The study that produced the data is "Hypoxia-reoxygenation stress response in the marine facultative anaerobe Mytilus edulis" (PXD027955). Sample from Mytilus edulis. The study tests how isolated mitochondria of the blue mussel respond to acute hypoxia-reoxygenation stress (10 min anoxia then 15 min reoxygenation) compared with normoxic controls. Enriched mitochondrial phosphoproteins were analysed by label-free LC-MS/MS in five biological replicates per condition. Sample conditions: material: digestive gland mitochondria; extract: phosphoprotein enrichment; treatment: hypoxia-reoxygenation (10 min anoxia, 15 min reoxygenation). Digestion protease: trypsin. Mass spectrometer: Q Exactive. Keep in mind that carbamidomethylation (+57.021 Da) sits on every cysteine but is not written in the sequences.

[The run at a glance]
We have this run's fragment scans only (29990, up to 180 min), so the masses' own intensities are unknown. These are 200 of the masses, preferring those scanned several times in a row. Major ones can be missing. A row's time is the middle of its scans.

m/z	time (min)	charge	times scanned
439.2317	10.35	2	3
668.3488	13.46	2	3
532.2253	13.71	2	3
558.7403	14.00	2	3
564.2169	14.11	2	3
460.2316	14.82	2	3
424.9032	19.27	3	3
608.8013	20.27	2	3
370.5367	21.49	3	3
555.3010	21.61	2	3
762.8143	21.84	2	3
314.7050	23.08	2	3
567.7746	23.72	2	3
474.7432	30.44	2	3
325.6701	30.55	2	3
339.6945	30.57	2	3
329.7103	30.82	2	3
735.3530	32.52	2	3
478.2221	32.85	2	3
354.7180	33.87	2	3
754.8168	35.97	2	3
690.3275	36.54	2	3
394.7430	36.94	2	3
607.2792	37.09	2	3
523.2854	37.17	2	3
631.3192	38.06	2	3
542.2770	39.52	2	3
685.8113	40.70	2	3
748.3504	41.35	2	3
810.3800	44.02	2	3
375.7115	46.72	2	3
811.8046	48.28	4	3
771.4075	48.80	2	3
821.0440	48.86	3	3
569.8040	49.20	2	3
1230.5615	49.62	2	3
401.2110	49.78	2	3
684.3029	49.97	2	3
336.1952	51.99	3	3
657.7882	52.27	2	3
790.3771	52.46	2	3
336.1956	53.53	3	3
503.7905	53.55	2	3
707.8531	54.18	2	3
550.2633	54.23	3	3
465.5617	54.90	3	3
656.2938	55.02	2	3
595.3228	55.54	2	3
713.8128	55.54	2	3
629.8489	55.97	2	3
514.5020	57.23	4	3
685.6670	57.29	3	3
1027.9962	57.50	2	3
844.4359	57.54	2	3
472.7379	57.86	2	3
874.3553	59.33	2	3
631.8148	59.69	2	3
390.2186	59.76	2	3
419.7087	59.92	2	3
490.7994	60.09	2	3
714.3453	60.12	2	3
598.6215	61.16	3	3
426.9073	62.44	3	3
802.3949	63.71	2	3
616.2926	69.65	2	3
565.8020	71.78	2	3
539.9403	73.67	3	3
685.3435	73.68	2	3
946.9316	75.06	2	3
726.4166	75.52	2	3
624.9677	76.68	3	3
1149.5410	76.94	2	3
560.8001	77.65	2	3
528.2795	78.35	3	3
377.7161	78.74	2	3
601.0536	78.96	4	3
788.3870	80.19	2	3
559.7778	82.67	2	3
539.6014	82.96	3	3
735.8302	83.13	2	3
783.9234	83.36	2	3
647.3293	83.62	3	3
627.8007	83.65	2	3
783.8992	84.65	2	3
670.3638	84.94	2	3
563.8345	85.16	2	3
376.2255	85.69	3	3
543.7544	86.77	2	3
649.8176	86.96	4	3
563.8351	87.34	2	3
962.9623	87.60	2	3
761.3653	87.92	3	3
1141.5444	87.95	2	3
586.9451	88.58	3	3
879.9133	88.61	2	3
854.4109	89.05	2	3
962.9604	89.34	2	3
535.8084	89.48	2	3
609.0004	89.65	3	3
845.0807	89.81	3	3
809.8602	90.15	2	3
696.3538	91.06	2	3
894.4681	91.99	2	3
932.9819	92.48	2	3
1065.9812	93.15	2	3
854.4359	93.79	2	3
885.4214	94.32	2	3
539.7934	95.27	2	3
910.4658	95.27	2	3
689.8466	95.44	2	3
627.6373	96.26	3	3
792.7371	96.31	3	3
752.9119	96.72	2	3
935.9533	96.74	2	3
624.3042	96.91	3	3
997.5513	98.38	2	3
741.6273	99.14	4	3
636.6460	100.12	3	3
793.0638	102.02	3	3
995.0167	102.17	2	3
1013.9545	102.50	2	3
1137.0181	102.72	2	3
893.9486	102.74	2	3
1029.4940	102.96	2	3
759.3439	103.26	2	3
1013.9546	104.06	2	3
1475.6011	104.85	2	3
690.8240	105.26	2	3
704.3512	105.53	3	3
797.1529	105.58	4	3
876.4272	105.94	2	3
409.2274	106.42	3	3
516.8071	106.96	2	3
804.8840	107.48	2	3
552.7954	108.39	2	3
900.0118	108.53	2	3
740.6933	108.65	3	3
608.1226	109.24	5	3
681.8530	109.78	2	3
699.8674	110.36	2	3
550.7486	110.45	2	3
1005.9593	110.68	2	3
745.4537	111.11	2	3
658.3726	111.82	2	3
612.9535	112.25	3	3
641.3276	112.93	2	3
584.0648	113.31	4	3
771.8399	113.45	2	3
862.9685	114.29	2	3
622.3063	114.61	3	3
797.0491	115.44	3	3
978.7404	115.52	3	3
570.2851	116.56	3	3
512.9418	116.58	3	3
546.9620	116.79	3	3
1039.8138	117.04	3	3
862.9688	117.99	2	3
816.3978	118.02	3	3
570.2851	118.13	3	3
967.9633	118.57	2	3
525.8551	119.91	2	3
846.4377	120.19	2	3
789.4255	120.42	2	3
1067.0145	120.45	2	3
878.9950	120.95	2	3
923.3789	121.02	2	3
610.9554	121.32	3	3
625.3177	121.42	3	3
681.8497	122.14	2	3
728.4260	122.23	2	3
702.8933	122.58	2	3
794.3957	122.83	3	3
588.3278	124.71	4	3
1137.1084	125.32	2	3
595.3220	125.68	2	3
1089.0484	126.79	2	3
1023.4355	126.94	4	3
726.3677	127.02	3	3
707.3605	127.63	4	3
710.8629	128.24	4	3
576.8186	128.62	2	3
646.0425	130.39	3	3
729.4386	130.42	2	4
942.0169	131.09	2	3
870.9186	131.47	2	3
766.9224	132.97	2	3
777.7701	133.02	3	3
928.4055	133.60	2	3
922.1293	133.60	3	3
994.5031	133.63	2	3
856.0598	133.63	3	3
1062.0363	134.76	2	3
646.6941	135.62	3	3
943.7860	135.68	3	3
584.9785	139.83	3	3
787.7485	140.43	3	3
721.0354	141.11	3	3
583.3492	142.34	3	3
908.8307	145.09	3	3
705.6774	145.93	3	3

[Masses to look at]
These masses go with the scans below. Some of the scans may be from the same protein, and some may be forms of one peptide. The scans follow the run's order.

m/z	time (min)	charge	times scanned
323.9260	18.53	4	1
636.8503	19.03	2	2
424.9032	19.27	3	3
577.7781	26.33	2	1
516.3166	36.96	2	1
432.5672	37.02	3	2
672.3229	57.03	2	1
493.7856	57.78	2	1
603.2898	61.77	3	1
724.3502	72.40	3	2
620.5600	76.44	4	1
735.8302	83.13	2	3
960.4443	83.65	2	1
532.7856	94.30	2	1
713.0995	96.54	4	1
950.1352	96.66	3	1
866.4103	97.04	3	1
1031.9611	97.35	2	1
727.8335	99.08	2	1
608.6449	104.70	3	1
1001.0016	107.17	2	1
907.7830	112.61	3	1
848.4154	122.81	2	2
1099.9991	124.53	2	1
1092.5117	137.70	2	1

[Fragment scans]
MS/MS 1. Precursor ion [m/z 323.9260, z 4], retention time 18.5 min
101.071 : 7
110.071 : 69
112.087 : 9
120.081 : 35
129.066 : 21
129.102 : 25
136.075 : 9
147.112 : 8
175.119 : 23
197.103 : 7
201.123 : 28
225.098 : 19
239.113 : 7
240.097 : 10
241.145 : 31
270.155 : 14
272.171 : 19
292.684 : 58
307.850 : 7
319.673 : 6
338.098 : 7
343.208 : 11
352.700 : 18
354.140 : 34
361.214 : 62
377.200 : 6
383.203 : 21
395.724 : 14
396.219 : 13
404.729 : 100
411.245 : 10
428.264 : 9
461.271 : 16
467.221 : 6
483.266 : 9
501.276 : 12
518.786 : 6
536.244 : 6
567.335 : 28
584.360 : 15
Putative peptide: QQDLSHGVRPR
Match probability: 0.99
From: CCDC6 (MEDL_52665, A0A8S3UD39)
Peaks accounted for: 175.12 (y1), 272.17 (y2), 584.36 (y5), 292.68 (y5++), 361.21 (y6++), 241.15 (y6+++), 404.73 (y7++), 270.16 (y7+++), 461.27 (y8++), 307.85 (y8+++), 518.79 (y9++), 411.25 (y3-NH3), 567.34 (y5-NH3), 352.70 (y6-NH3++), 395.72 (y7-H2O++), 396.22 (y7-NH3++), 239.11 (b2-H2O), 240.10 (b2-NH3), 354.14 (b3-H2O), 467.22 (b4-H2O), 101.07 (a1), 197.10 (int. SH-CO), 201.12 (int. LS), 225.10 (int. SH), 110.07 (immonium H), 112.09 (immonium R-NH3)

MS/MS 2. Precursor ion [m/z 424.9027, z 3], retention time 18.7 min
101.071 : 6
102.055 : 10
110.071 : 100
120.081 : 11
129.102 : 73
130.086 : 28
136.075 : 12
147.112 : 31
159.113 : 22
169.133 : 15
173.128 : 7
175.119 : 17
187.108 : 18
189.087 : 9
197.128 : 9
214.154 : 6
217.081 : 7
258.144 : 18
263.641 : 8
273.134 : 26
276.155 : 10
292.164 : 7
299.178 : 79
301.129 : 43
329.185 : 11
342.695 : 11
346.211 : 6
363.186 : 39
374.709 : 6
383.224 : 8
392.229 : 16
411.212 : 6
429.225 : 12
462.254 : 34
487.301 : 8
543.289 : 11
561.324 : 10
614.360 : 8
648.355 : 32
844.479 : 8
Putative peptide: HYKPVSVVSEK
Match probability: 0.99
From: Actin-modulator (MEDL_13851, A0A8S3QXW2)
Peaks accounted for: 147.11 (y1), 276.16 (y2), 363.19 (y3), 462.25 (y4), 561.32 (y5), 648.36 (y6), 844.48 (y8), 301.13 (b2), 429.23 (b3), 263.64 (b4++), 129.10 (y1-H2O), 130.09 (y1-NH3), 258.14 (y2-H2O), 411.21 (b3-H2O), 273.13 (a2), 159.11 (int. VS-CO), 169.13 (int. PV-CO), 187.11 (int. VS), 189.09 (int. SE-CO), 197.13 (int. PV), 217.08 (int. SE), 292.16 (int. YK), 102.06 (immonium E), 110.07 (immonium H), 136.08 (immonium Y)

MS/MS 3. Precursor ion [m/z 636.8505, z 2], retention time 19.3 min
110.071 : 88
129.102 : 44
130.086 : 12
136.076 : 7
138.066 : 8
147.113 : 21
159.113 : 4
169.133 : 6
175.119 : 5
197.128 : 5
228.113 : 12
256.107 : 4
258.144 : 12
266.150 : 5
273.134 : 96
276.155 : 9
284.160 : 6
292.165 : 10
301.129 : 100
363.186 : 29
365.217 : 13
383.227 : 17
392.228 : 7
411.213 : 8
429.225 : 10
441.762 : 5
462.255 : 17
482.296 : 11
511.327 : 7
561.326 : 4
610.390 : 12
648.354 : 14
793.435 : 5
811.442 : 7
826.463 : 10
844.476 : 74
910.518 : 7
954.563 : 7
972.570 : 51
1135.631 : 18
The same neutral mass as scan 2, in a different charge state. Shared peaks include scan 2's b3, y1, y2, y3, y4, y5, y6 and y8.
Putative peptide: HYKPVSVVSEK
Match probability: 0.99
From: Actin-modulator (MEDL_13851, A0A8S3QXW2)
Peaks accounted for: 147.11 (y1), 276.16 (y2), 363.19 (y3), 462.26 (y4), 561.33 (y5), 648.35 (y6), 844.48 (y8), 972.57 (y9), 1135.63 (y10), 301.13 (b2), 429.23 (b3), 811.44 (b7), 910.52 (b8), 129.10 (y1-H2O), 130.09 (y1-NH3), 258.14 (y2-H2O), 826.46 (y8-H2O), 954.56 (y9-H2O), 411.21 (b3-H2O), 793.44 (b7-H2O), 273.13 (a2), 169.13 (int. PV-CO), 197.13 (int. PV), 266.15 (int. PVS-H2O), 284.16 (int. PVS), 292.17 (int. YK), 383.23 (int. PVSV), 482.30 (int. PVSVV), 110.07 (immonium H), 136.08 (immonium Y)

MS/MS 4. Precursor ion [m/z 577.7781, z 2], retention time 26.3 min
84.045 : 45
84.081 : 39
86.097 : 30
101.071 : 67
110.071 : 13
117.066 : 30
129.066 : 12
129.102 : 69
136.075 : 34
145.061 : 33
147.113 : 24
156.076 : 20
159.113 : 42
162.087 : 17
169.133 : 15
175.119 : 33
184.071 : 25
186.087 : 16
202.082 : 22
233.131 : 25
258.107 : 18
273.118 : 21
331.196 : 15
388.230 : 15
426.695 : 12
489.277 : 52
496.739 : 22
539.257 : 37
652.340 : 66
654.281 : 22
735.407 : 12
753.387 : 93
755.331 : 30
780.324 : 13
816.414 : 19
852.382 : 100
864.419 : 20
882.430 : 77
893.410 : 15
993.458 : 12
Putative peptide: SGQETYTNVR
Match probability: 0.99
From: CABIT domain-containing protein (MEDL_61815, A0A8S3V8K8)
Peaks accounted for: 175.12 (y1), 388.23 (y3), 489.28 (y4), 652.34 (y5), 753.39 (y6), 882.43 (y7), 145.06 (b2), 273.12 (b3), 864.42 (y7-H2O), 993.46 (y8-NH3), 496.74 (y8-H2O++), 117.07 (a2), 84.05 (immonium E-H2O), 101.07 (immonium Q), 136.08 (immonium Y)

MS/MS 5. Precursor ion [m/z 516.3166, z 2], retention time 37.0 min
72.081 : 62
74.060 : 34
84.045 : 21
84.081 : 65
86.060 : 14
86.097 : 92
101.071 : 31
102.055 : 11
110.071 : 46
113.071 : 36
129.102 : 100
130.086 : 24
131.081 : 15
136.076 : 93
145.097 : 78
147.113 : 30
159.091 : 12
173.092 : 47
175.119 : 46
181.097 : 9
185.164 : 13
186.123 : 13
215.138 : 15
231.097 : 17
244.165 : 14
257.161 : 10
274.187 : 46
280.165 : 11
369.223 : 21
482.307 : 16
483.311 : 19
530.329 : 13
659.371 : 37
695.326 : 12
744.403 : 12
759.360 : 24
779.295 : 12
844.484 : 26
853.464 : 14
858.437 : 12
Putative peptide: no confident match

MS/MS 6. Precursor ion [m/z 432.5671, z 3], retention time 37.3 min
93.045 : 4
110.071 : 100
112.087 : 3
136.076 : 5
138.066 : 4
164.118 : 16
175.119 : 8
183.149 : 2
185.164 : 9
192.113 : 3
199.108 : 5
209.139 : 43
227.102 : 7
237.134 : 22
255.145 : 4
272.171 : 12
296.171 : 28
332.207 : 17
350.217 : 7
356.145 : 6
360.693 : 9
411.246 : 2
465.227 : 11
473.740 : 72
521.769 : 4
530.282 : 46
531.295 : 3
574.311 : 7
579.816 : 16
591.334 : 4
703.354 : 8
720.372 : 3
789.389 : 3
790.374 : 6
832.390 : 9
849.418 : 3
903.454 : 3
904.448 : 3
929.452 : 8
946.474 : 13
Putative peptide: HVLPEEYRPR
Match probability: 0.99
From: Actin-modulator (MEDL_13851, A0A8S3QXW2)
Peaks accounted for: 175.12 (y1), 272.17 (y2), 591.33 (y4), 296.17 (y4++), 720.37 (y5), 360.69 (y5++), 849.42 (y6), 946.47 (y7), 473.74 (y7++), 530.28 (y8++), 579.82 (y9++), 237.13 (b2), 350.22 (b3), 255.15 (y2-NH3), 411.25 (y3-NH3), 574.31 (y4-NH3), 703.35 (y5-NH3), 832.39 (y6-NH3), 929.45 (y7-NH3), 465.23 (y7-NH3++), 521.77 (y8-NH3++), 332.21 (b3-H2O), 209.14 (a2), 199.11 (int. PE-CO), 227.10 (int. PE), 356.15 (int. PEE), 110.07 (immonium H), 112.09 (immonium R-NH3), 136.08 (immonium Y)

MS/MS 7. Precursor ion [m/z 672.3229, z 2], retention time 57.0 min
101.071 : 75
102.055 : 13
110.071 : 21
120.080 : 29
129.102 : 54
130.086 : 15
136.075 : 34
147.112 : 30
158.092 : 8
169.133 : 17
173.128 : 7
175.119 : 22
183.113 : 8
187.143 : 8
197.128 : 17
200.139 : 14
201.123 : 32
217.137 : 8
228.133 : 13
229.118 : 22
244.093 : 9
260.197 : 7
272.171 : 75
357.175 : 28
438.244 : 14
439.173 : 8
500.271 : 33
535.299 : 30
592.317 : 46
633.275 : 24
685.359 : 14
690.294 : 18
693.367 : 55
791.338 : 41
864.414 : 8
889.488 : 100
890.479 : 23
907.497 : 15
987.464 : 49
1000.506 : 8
Putative peptide: LDQPVTGPPS[Phospho]PR
Match probability: 0.99
From: CCDC6 (MEDL_52665, A0A8S3UD39)
Peaks accounted for: 175.12 (y1), 272.17 (y2), 439.17 (y3), 633.28 (y5), 690.29 (y6), 791.34 (y7), 987.46 (y9), 229.12 (b2), 357.18 (b3), 158.09 (y1-NH3), 438.24 (y4-H3PO4), 535.30 (y5-H3PO4), 592.32 (y6-H3PO4), 889.49 (y9-H3PO4), 201.12 (a2), 169.13 (int. PV-CO), 197.13 (int. PV), 244.09 (int. DQ), 101.07 (immonium Q)

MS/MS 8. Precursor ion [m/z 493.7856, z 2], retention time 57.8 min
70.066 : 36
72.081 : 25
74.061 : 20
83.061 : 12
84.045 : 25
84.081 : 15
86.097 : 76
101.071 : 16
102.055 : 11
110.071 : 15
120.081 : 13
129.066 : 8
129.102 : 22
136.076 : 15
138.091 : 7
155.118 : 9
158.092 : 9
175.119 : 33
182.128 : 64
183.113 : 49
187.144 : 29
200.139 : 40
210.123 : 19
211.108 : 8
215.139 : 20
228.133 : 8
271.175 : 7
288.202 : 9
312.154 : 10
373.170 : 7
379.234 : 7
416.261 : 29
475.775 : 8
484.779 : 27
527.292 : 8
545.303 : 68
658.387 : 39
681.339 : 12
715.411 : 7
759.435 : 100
Putative peptide: QVTLEQLR
Match probability: 0.99
From: CCDC6 (MEDL_52665, A0A8S3UD39)
Peaks accounted for: 175.12 (y1), 288.20 (y2), 416.26 (y3), 545.30 (y4), 658.39 (y5), 759.44 (y6), 228.13 (b2), 158.09 (y1-NH3), 271.18 (y2-NH3), 527.29 (y4-H2O), 210.12 (b2-H2O), 211.11 (b2-NH3), 312.15 (b3-NH3), 101.07 (a1), 200.14 (a2), 484.78 (p-H2O++), 187.14 (int. TL-CO), 215.14 (int. TL), 72.08 (immonium V), 74.06 (immonium T), 84.05 (immonium E-H2O), 86.10 (immonium L/I), 102.06 (immonium E)

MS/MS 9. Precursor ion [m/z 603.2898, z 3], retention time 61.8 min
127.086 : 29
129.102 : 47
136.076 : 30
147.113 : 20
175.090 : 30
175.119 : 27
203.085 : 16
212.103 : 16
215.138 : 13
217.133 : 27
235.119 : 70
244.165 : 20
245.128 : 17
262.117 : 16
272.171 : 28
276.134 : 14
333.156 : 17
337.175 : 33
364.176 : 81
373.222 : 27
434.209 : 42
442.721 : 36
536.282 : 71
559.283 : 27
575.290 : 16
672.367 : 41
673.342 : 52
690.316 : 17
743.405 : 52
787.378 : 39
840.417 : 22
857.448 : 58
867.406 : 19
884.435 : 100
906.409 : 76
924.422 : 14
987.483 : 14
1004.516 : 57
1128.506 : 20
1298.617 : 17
Putative peptide: HPFQGIEDPNHYTPR
Match probability: 0.99
From: CABIT domain-containing protein (MEDL_61815, A0A8S3V8K8)
Peaks accounted for: 175.12 (y1), 272.17 (y2), 373.22 (y3), 536.28 (y4), 673.34 (y5), 337.18 (y5++), 787.38 (y6), 884.44 (y7), 442.72 (y7++), 1128.51 (y9), 1298.62 (y11), 235.12 (b2), 924.42 (b8), 867.41 (y7-NH3), 434.21 (y7-NH3++), 364.18 (b3-H2O), 906.41 (b8-H2O), 212.10 (int. PN), 217.13 (int. PF-CO), 245.13 (int. PF), 276.13 (int. FQ), 333.16 (int. FQG), 136.08 (immonium Y)

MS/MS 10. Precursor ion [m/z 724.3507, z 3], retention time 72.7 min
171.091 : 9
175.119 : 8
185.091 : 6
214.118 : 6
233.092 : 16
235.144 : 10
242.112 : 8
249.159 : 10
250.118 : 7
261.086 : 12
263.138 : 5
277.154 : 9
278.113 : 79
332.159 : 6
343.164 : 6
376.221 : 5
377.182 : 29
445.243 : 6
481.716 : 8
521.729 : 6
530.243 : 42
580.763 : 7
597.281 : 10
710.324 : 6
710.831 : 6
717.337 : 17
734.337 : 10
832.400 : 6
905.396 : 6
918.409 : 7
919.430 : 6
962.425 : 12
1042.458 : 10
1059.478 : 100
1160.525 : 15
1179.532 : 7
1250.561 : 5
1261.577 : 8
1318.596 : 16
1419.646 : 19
Putative peptide: YNVLYVTGTTPGGNHCYVR
Match probability: 0.99
From: Large ribosomal subunit protein uL3m (MEDL_61899, A0A8S3V8X9)
Peaks accounted for: 175.12 (y1), 597.28 (y4), 734.34 (y5), 905.40 (y7), 962.43 (y8), 481.72 (y8++), 1059.48 (y9), 530.24 (y9++), 1160.53 (y10), 580.76 (y10++), 1261.58 (y11), 1318.60 (y12), 1419.65 (y13), 710.32 (y13++), 278.11 (b2), 377.18 (b3), 1042.46 (y9-NH3), 521.73 (y9-NH3++), 261.09 (b2-NH3), 250.12 (a2), 214.12 (int. NV), 235.14 (int. YV-CO), 249.16 (int. LY-CO), 263.14 (int. YV), 277.15 (int. LY), 376.22 (int. VLY), 710.83 (y13++ 13C)

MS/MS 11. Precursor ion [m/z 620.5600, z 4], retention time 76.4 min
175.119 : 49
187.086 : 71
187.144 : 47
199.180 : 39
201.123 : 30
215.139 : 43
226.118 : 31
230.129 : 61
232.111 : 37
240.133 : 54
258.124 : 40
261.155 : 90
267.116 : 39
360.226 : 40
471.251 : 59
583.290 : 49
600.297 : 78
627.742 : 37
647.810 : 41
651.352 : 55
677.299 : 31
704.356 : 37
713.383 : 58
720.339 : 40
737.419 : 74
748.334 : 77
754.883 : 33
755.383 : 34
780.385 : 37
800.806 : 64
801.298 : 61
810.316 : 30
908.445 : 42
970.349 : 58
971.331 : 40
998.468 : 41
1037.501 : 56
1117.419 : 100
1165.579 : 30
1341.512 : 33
Putative peptide: NEKVELEETLEKEQEYQVNK
Match probability: 0.99
From: CCDC6 (MEDL_52665, A0A8S3UD39)
Peaks accounted for: 261.16 (y2), 360.23 (y3), 651.35 (y5), 780.39 (y6), 908.45 (y7), 1037.50 (y8), 1165.58 (y9), 583.29 (y9++), 647.81 (y10++), 704.36 (y11++), 754.88 (y12++), 471.25 (b4), 600.30 (b5), 713.38 (b6), 755.38 (y12++ 13C)

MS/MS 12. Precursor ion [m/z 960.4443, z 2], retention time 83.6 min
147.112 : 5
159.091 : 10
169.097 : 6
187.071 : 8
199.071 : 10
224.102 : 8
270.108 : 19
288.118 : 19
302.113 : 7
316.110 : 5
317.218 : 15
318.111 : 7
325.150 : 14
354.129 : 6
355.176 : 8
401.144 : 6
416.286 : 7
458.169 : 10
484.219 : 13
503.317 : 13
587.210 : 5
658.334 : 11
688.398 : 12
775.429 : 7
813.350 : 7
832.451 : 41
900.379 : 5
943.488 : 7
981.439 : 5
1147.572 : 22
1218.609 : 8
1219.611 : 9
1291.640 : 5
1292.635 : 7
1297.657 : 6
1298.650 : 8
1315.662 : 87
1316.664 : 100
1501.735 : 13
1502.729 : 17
Putative peptide: ESAMGEPAWEGSGQSVGLK
Match probability: 0.99
From: Actin-modulator (MEDL_13851, A0A8S3QXW2)
Peaks accounted for: 147.11 (y1), 317.22 (y3), 416.29 (y4), 503.32 (y5), 688.40 (y7), 775.43 (y8), 832.45 (y9), 1147.57 (y11), 1218.61 (y12), 1315.66 (y13), 658.33 (y13++), 1501.74 (y15), 288.12 (b3), 943.49 (y10-H2O), 1297.66 (y13-H2O), 199.07 (b2-H2O), 270.11 (b3-H2O), 401.14 (b4-H2O), 458.17 (b5-H2O), 587.21 (b6-H2O), 169.10 (int. PA), 187.07 (int. GE), 318.11 (int. MGE), 355.18 (int. PAW), 484.22 (int. EPAW), 159.09 (immonium W), 1219.61 (y12 13C), 1298.65 (y13-H2O 13C), 1316.66 (y13 13C), 1502.73 (y15 13C)

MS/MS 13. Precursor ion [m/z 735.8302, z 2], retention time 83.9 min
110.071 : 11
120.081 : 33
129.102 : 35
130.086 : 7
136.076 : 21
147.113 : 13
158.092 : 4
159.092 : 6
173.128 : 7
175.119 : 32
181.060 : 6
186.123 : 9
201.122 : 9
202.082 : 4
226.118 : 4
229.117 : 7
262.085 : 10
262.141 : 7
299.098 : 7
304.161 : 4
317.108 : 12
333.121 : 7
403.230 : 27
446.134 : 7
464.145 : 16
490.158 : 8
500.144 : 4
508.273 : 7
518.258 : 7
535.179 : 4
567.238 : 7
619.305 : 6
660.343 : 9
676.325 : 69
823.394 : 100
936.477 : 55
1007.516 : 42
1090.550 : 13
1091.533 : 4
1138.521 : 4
Putative peptide: DSNM[Oxidation]ALFGTDVER
Match probability: 0.99
From: Actin-modulator (MEDL_13851, A0A8S3QXW2)
Peaks accounted for: 175.12 (y1), 304.16 (y2), 403.23 (y3), 518.26 (y4), 619.31 (y5), 676.33 (y6), 823.39 (y7), 936.48 (y8), 1007.52 (y9), 317.11 (b3), 464.15 (b4), 535.18 (b5), 158.09 (y1-NH3), 1090.55 (y10-CH4SO), 299.10 (b3-H2O), 446.13 (b4-H2O), 201.12 (int. VE-CO), 202.08 (int. SN), 229.12 (int. VE), 262.09 (int. NM[Oxidation]), 333.12 (int. NM[Oxidation]A), 120.08 (immonium F)

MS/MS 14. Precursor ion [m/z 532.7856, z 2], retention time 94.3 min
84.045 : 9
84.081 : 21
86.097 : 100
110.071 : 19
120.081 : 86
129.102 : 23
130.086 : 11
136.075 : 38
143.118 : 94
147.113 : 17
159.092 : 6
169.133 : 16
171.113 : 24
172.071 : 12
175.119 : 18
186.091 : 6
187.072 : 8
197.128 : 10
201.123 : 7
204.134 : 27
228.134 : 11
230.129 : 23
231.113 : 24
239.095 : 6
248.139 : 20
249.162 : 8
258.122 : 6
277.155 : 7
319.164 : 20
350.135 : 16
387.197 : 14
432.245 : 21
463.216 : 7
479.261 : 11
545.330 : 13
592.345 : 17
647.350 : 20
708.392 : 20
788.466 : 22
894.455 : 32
Putative peptide: GLGEYLLDGK
Match probability: 0.99
From: Ferritin (MEDL_21004, A0A8S3RBE3)
Peaks accounted for: 147.11 (y1), 204.13 (y2), 319.16 (y3), 432.25 (y4), 545.33 (y5), 708.39 (y6), 894.46 (y8), 171.11 (b2), 228.13 (b3), 129.10 (y1-H2O), 130.09 (y1-NH3), 143.12 (a2), 187.07 (int. GE), 249.16 (int. YL-CO), 277.16 (int. YL), 350.14 (int. GEY), 463.22 (int. LGEY), 84.05 (immonium E-H2O), 84.08 (immonium K-NH3), 86.10 (immonium L/I), 136.08 (immonium Y)

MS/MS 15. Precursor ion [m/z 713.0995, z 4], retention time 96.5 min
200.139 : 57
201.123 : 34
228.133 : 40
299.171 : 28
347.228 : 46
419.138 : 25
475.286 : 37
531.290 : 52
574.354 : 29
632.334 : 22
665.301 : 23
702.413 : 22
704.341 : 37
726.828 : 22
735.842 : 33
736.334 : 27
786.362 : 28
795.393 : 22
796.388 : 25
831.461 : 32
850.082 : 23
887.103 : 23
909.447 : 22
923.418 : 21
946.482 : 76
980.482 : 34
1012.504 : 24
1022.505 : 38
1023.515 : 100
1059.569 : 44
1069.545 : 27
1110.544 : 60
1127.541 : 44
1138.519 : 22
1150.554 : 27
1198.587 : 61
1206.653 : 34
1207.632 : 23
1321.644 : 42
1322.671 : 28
Putative peptide: ATESDAHLSHVLEHDFLDEQVQSIK selected as M+1
Match probability: 0.90
From: Ferritin (MEDL_21004, A0A8S3RBE3)
Peaks accounted for: 347.23 (y3), 475.29 (y4), 574.35 (y5), 702.41 (y6), 831.46 (y7), 946.48 (y8), 1059.57 (y9), 1012.50 (y17++)

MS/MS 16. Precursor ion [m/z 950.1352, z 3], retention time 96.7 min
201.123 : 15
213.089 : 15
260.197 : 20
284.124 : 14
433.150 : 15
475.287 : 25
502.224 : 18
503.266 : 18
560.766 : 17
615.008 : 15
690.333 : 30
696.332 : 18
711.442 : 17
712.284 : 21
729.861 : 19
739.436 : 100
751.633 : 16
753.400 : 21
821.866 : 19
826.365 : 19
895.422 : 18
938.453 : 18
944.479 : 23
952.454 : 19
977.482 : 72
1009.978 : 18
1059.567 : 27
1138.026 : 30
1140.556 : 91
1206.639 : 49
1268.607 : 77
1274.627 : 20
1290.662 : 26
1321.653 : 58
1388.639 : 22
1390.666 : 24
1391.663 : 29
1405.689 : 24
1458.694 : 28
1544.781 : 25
Putative peptide: ATESDAHLSHVLEHDFLDEQVQSIK
Match probability: 0.90
From: Ferritin (MEDL_21004, A0A8S3RBE3)
Peaks accounted for: 260.20 (y2), 475.29 (y4), 1059.57 (y9), 1206.64 (y10), 1321.65 (y11), 1458.69 (y12), 729.86 (y12++), 712.28 (b7), 1390.67 (b13), 821.87 (b15++), 895.42 (b16++), 1138.03 (b20++), 284.12 (b3-H2O), 1391.66 (b13 13C)

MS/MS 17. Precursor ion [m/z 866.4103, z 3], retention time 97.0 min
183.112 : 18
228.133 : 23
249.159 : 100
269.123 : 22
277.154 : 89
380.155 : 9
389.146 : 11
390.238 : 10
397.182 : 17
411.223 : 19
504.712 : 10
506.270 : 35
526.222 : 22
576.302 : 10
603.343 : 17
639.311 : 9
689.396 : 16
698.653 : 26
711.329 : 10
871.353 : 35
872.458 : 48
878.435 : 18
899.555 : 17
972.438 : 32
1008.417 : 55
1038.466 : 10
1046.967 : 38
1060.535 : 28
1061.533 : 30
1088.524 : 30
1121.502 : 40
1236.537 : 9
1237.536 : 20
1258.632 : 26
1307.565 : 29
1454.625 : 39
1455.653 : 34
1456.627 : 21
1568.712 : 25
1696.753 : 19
Putative peptide: IYLNPGNQELFADIHCNGETYK selected as M+1
Match probability: 0.95
From: CABIT domain-containing protein (MEDL_61815, A0A8S3V8K8)
Peaks accounted for: 411.22 (y3), 711.33 (y6), 871.35 (y7), 1008.42 (y8), 504.71 (y8++), 1121.50 (y9), 1236.54 (y10), 1307.57 (y11), 1454.63 (y12), 1696.75 (y14), 1046.97 (y18++), 277.15 (b2), 390.24 (b3), 1038.47 (y18-NH3++), 249.16 (a2), 228.13 (int. LN), 269.12 (int. NPG), 397.18 (int. PGNQ), 526.22 (int. PGNQE), 639.31 (int. PGNQEL), 1237.54 (y10 13C)

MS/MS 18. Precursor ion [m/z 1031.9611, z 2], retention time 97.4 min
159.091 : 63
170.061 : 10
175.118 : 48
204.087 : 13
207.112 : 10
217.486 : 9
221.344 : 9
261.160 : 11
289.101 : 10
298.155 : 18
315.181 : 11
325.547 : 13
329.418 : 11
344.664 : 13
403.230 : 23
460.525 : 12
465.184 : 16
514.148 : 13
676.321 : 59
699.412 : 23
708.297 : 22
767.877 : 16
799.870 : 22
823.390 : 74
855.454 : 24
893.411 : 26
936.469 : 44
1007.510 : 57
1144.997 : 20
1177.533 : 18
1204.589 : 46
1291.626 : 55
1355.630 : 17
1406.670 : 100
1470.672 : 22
Against scan 13, this peptide measures about 592.26 Da heavier. Shared peaks include that scan's y1, y3, y6, y7, y8 and y9.
Putative peptide: YDWKDSNM[Oxidation]ALFGTDVER
Match probability: 0.99
From: Actin-modulator (MEDL_13851, A0A8S3QXW2)
Peaks accounted for: 175.12 (y1), 403.23 (y3), 676.32 (y6), 823.39 (y7), 936.47 (y8), 1007.51 (y9), 1355.63 (y12), 1470.67 (y13), 799.87 (y14++), 465.18 (b3), 708.30 (b5), 1204.59 (y11-CH4SO), 1291.63 (y12-CH4SO), 767.88 (y14-CH4SO++), 261.16 (int. LF), 315.18 (int. WK), 159.09 (immonium W)

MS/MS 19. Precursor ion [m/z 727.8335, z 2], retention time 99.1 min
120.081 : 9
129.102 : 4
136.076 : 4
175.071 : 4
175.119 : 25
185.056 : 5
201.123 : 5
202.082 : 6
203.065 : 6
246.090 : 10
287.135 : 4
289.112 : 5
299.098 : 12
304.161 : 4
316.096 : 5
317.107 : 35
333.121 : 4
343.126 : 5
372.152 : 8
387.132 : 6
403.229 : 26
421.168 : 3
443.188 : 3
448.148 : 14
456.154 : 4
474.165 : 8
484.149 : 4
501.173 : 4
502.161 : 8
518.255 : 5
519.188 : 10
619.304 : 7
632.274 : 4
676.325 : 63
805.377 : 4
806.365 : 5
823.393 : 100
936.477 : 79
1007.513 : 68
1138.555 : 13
Against scan 13, the neutral mass is about 15.99 Da lighter. The peaks in common include scan 13's y2, y3, y4, y5, y6, y7, y8 and y9. Moved by the same mass: that scan's b4 to 448.15, b5 to 519.19.
Putative peptide: DSNMALFGTDVER
Match probability: 0.99
From: Actin-modulator (MEDL_13851, A0A8S3QXW2)
Peaks accounted for: 175.12 (y1), 304.16 (y2), 403.23 (y3), 518.26 (y4), 619.30 (y5), 676.33 (y6), 823.39 (y7), 936.48 (y8), 1007.51 (y9), 1138.56 (y10), 203.07 (b2), 317.11 (b3), 448.15 (b4), 519.19 (b5), 632.27 (b6), 287.14 (y2-NH3), 805.38 (y7-H2O), 806.37 (y7-NH3), 185.06 (b2-H2O), 299.10 (b3-H2O), 501.17 (b5-H2O), 502.16 (b5-NH3), 175.07 (a2), 289.11 (a3), 202.08 (int. SN), 246.09 (int. NM), 333.12 (int. SNM), 421.17 (int. FGTD), 120.08 (immonium F)

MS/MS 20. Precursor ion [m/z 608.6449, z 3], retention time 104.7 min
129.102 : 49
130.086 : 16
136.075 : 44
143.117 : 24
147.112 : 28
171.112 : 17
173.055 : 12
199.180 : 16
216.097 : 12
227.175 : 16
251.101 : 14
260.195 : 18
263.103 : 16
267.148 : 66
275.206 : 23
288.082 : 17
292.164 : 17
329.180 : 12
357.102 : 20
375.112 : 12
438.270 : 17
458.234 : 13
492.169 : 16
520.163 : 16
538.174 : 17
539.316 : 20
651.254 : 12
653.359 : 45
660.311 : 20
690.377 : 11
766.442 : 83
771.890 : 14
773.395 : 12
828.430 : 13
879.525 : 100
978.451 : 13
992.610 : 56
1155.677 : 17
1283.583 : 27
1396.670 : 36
Putative peptide: FFDGDSYIILNTYKK
Match probability: 0.98
From: Actin-modulator (MEDL_13851, A0A8S3QXW2)
Peaks accounted for: 147.11 (y1), 275.21 (y2), 438.27 (y3), 539.32 (y4), 653.36 (y5), 766.44 (y6), 879.53 (y7), 992.61 (y8), 1155.68 (y9), 129.10 (y1-H2O), 130.09 (y1-NH3), 267.15 (a2), 173.06 (int. DG), 199.18 (int. II-CO), 216.10 (int. NT), 227.18 (int. II), 251.10 (int. SY), 263.10 (int. FD), 288.08 (int. DGD), 292.16 (int. YK), 329.18 (int. LNT), 375.11 (int. DGDS), 136.08 (immonium Y)

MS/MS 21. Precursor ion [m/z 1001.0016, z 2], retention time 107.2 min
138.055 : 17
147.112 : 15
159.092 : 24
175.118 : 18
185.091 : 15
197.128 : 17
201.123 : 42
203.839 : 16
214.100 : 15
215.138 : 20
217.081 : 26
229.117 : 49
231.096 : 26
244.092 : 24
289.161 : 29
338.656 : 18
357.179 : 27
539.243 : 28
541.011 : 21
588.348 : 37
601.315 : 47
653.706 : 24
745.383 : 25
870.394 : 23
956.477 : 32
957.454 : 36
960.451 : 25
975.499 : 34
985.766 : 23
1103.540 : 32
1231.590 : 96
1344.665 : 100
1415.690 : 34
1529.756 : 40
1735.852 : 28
Putative peptide: VELENALEQEQESLVNR selected as M+1
Match probability: 0.99
From: CCDC6 (MEDL_52665, A0A8S3UD39)
Peaks accounted for: 175.12 (y1), 289.16 (y2), 588.35 (y5), 1231.59 (y10), 1344.67 (y11), 1415.69 (y12), 1529.76 (y13), 229.12 (b2), 956.48 (y8-H2O), 957.45 (y8-NH3), 201.12 (a2), 217.08 (int. ES), 244.09 (int. EN), 357.18 (int. LEN)

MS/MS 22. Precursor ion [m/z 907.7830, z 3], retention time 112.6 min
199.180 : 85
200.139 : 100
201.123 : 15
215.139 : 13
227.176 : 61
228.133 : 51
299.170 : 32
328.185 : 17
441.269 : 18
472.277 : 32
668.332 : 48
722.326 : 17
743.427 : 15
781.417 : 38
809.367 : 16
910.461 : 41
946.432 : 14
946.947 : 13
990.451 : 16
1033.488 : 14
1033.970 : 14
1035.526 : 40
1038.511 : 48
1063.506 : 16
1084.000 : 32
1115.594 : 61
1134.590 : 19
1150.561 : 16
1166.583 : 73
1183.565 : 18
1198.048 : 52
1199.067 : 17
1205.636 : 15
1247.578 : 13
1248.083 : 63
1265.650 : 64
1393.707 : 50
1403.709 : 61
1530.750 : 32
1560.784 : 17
Putative peptide: not identified
Seems to contain ions of: LIVDLTSSNCSHQVQQELSSTFAR, 3+, precursor 907.45. Ions: 227.18 (b2), 441.27 (b4), 668.33 (y6), 781.42 (y7), 910.46 (y8), 1166.58 (y10), 1265.65 (y11), 1393.71 (y12)

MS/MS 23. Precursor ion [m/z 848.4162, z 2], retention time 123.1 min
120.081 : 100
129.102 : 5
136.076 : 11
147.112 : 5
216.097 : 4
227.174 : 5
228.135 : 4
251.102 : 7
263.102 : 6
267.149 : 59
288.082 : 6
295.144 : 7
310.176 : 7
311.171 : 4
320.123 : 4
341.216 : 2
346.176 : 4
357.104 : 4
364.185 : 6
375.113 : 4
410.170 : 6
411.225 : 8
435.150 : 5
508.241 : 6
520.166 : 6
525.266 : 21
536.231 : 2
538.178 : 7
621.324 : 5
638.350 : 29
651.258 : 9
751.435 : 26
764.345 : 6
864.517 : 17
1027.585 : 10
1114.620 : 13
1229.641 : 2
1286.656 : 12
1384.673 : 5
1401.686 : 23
Against scan 20, the neutral mass is about 128.10 Da lighter. Recurring here: that scan's y1. Shifted by that mass: that scan's y3 to 310.18 (y2 here), y4 to 411.23 (y3 here), y5 to 525.27 (y4 here), y6 to 638.35 (y5 here), y7 to 751.44 (y6 here).
Putative peptide: FFDGDSYIILNTYK
Match probability: 0.99
From: Actin-modulator (MEDL_13851, A0A8S3QXW2)
Peaks accounted for: 147.11 (y1), 310.18 (y2), 411.23 (y3), 525.27 (y4), 638.35 (y5), 751.44 (y6), 864.52 (y7), 1027.59 (y8), 1114.62 (y9), 1229.64 (y10), 1286.66 (y11), 1401.69 (y12), 295.14 (b2), 410.17 (b3), 129.10 (y1-H2O), 508.24 (y4-NH3), 621.32 (y5-NH3), 1384.67 (y12-NH3), 267.15 (a2), 216.10 (int. NT), 227.17 (int. II), 228.14 (int. LN), 251.10 (int. SY), 263.10 (int. FD), 288.08 (int. DGD), 320.12 (int. FDG), 341.22 (int. ILN), 346.18 (int. SYI-H2O), 364.19 (int. SYI), 375.11 (int. DGDS), 435.15 (int. FDGD), 120.08 (immonium F), 136.08 (immonium Y)

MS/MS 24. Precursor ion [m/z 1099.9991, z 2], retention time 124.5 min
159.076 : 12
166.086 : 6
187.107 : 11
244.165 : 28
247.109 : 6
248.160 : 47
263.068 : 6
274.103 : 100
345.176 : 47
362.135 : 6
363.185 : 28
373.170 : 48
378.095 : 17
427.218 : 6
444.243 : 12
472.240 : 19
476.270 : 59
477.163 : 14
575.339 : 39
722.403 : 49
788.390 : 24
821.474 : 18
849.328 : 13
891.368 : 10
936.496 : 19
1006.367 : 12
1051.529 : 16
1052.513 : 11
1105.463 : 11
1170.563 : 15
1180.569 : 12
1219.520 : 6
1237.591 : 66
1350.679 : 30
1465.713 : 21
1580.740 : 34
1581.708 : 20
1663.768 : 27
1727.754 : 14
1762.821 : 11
Putative peptide: TGDVVM[Oxidation]DDLGEDDVFVLDTK
Match probability: 0.90
From: Actin-modulator (MEDL_13851, A0A8S3QXW2)
Peaks accounted for: 248.16 (y2), 363.19 (y3), 476.27 (y4), 575.34 (y5), 722.40 (y6), 821.47 (y7), 936.50 (y8), 1051.53 (y9), 1180.57 (y10), 1237.59 (y11), 1350.68 (y12), 1465.71 (y13), 1580.74 (y14), 1727.75 (y15), 159.08 (b2), 274.10 (b3), 373.17 (b4), 472.24 (b5), 849.33 (b8), 345.18 (y3-H2O), 1663.77 (y15-CH4SO), 1762.82 (y16-CH4SO), 444.24 (a5), 247.11 (int. VM[Oxidation]), 263.07 (int. M[Oxidation]D), 362.14 (int. VM[Oxidation]D), 378.10 (int. M[Oxidation]DD), 477.16 (int. VM[Oxidation]DD)

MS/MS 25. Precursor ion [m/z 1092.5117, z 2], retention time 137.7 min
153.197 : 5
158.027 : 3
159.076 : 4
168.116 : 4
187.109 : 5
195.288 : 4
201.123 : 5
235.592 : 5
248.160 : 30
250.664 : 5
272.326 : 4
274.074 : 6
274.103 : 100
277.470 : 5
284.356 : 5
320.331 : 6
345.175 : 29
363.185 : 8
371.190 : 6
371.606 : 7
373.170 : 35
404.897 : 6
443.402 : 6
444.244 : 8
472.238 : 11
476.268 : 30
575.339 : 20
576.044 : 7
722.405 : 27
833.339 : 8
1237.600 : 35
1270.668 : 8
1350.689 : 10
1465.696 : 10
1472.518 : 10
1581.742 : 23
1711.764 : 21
Putative peptide: TGDVVMDDLGEDDVFVLDTK selected as M+1
Match probability: 0.99
From: Actin-modulator (MEDL_13851, A0A8S3QXW2)
Peaks accounted for: 248.16 (y2), 363.19 (y3), 476.27 (y4), 575.34 (y5), 722.41 (y6), 1237.60 (y11), 1350.69 (y12), 1465.70 (y13), 1711.76 (y15), 159.08 (b2), 274.10 (b3), 373.17 (b4), 472.24 (b5), 833.34 (b8), 345.18 (y3-H2O), 444.24 (a5), 371.19 (int. GDVV)

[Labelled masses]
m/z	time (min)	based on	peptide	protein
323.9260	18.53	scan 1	QQDLSHGVRPR	CCDC6 (A0A8S3UD39)
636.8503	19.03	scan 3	HYKPVSVVSEK	Actin-modulator (A0A8S3QXW2)
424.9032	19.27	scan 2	HYKPVSVVSEK	Actin-modulator (A0A8S3QXW2)
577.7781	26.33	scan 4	SGQETYTNVR	CABIT domain-containing protein (A0A8S3V8K8)
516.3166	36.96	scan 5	no label	-
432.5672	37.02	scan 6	HVLPEEYRPR	Actin-modulator (A0A8S3QXW2)
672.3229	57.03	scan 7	LDQPVTGPPS[Phospho]PR	CCDC6 (A0A8S3UD39)
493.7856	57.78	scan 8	QVTLEQLR	CCDC6 (A0A8S3UD39)
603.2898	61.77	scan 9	HPFQGIEDPNHYTPR	CABIT domain-containing protein (A0A8S3V8K8)
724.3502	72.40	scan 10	YNVLYVTGTTPGGNHCYVR	Large ribosomal subunit protein uL3m (A0A8S3V8X9)
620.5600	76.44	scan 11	NEKVELEETLEKEQEYQVNK	CCDC6 (A0A8S3UD39)
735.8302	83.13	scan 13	DSNM[Oxidation]ALFGTDVER	Actin-modulator (A0A8S3QXW2)
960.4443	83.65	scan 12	ESAMGEPAWEGSGQSVGLK	Actin-modulator (A0A8S3QXW2)
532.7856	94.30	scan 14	GLGEYLLDGK	Ferritin (A0A8S3RBE3)
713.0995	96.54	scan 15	ATESDAHLSHVLEHDFLDEQVQSIK selected as M+1	Ferritin (A0A8S3RBE3)
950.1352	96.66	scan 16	ATESDAHLSHVLEHDFLDEQVQSIK	Ferritin (A0A8S3RBE3)
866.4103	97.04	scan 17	IYLNPGNQELFADIHCNGETYK selected as M+1	CABIT domain-containing protein (A0A8S3V8K8)
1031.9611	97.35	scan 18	YDWKDSNM[Oxidation]ALFGTDVER	Actin-modulator (A0A8S3QXW2)
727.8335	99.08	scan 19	DSNMALFGTDVER	Actin-modulator (A0A8S3QXW2)
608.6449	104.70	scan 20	FFDGDSYIILNTYKK	Actin-modulator (A0A8S3QXW2)
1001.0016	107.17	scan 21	VELENALEQEQESLVNR selected as M+1	CCDC6 (A0A8S3UD39)
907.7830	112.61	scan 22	no label	-
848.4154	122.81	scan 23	FFDGDSYIILNTYK	Actin-modulator (A0A8S3QXW2)
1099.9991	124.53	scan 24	TGDVVM[Oxidation]DDLGEDDVFVLDTK	Actin-modulator (A0A8S3QXW2)
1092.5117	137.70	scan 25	TGDVVMDDLGEDDVFVLDTK selected as M+1	Actin-modulator (A0A8S3QXW2)

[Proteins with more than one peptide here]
- Scans 1, 7, 8, 11 and 21: 5 peptides of CCDC6 (MEDL_52665, A0A8S3UD39). These scans cover residues 127-146, 162-169, 173-189, 208-219 and 315-325 of its 412 residues.
- Scans 2, 3, 6, 12, 13, 18, 19, 20, 23, 24 and 25: 8 peptides of Actin-modulator (MEDL_13851, A0A8S3QXW2). These scans cover residues 10-26, 31-49, 69-83, 159-168, 330-349 and 382-392 of its 404 residues.
- Scans 4, 9 and 17: 3 peptides of CABIT domain-containing protein (MEDL_61815, A0A8S3V8K8). These scans cover residues 70-91, 146-155 and 181-195 of its 557 residues.
- Scans 14, 15 and 16: 2 peptides of Ferritin (MEDL_21004, A0A8S3RBE3). These scans cover residues 174-198 and 213-222 of its 223 residues.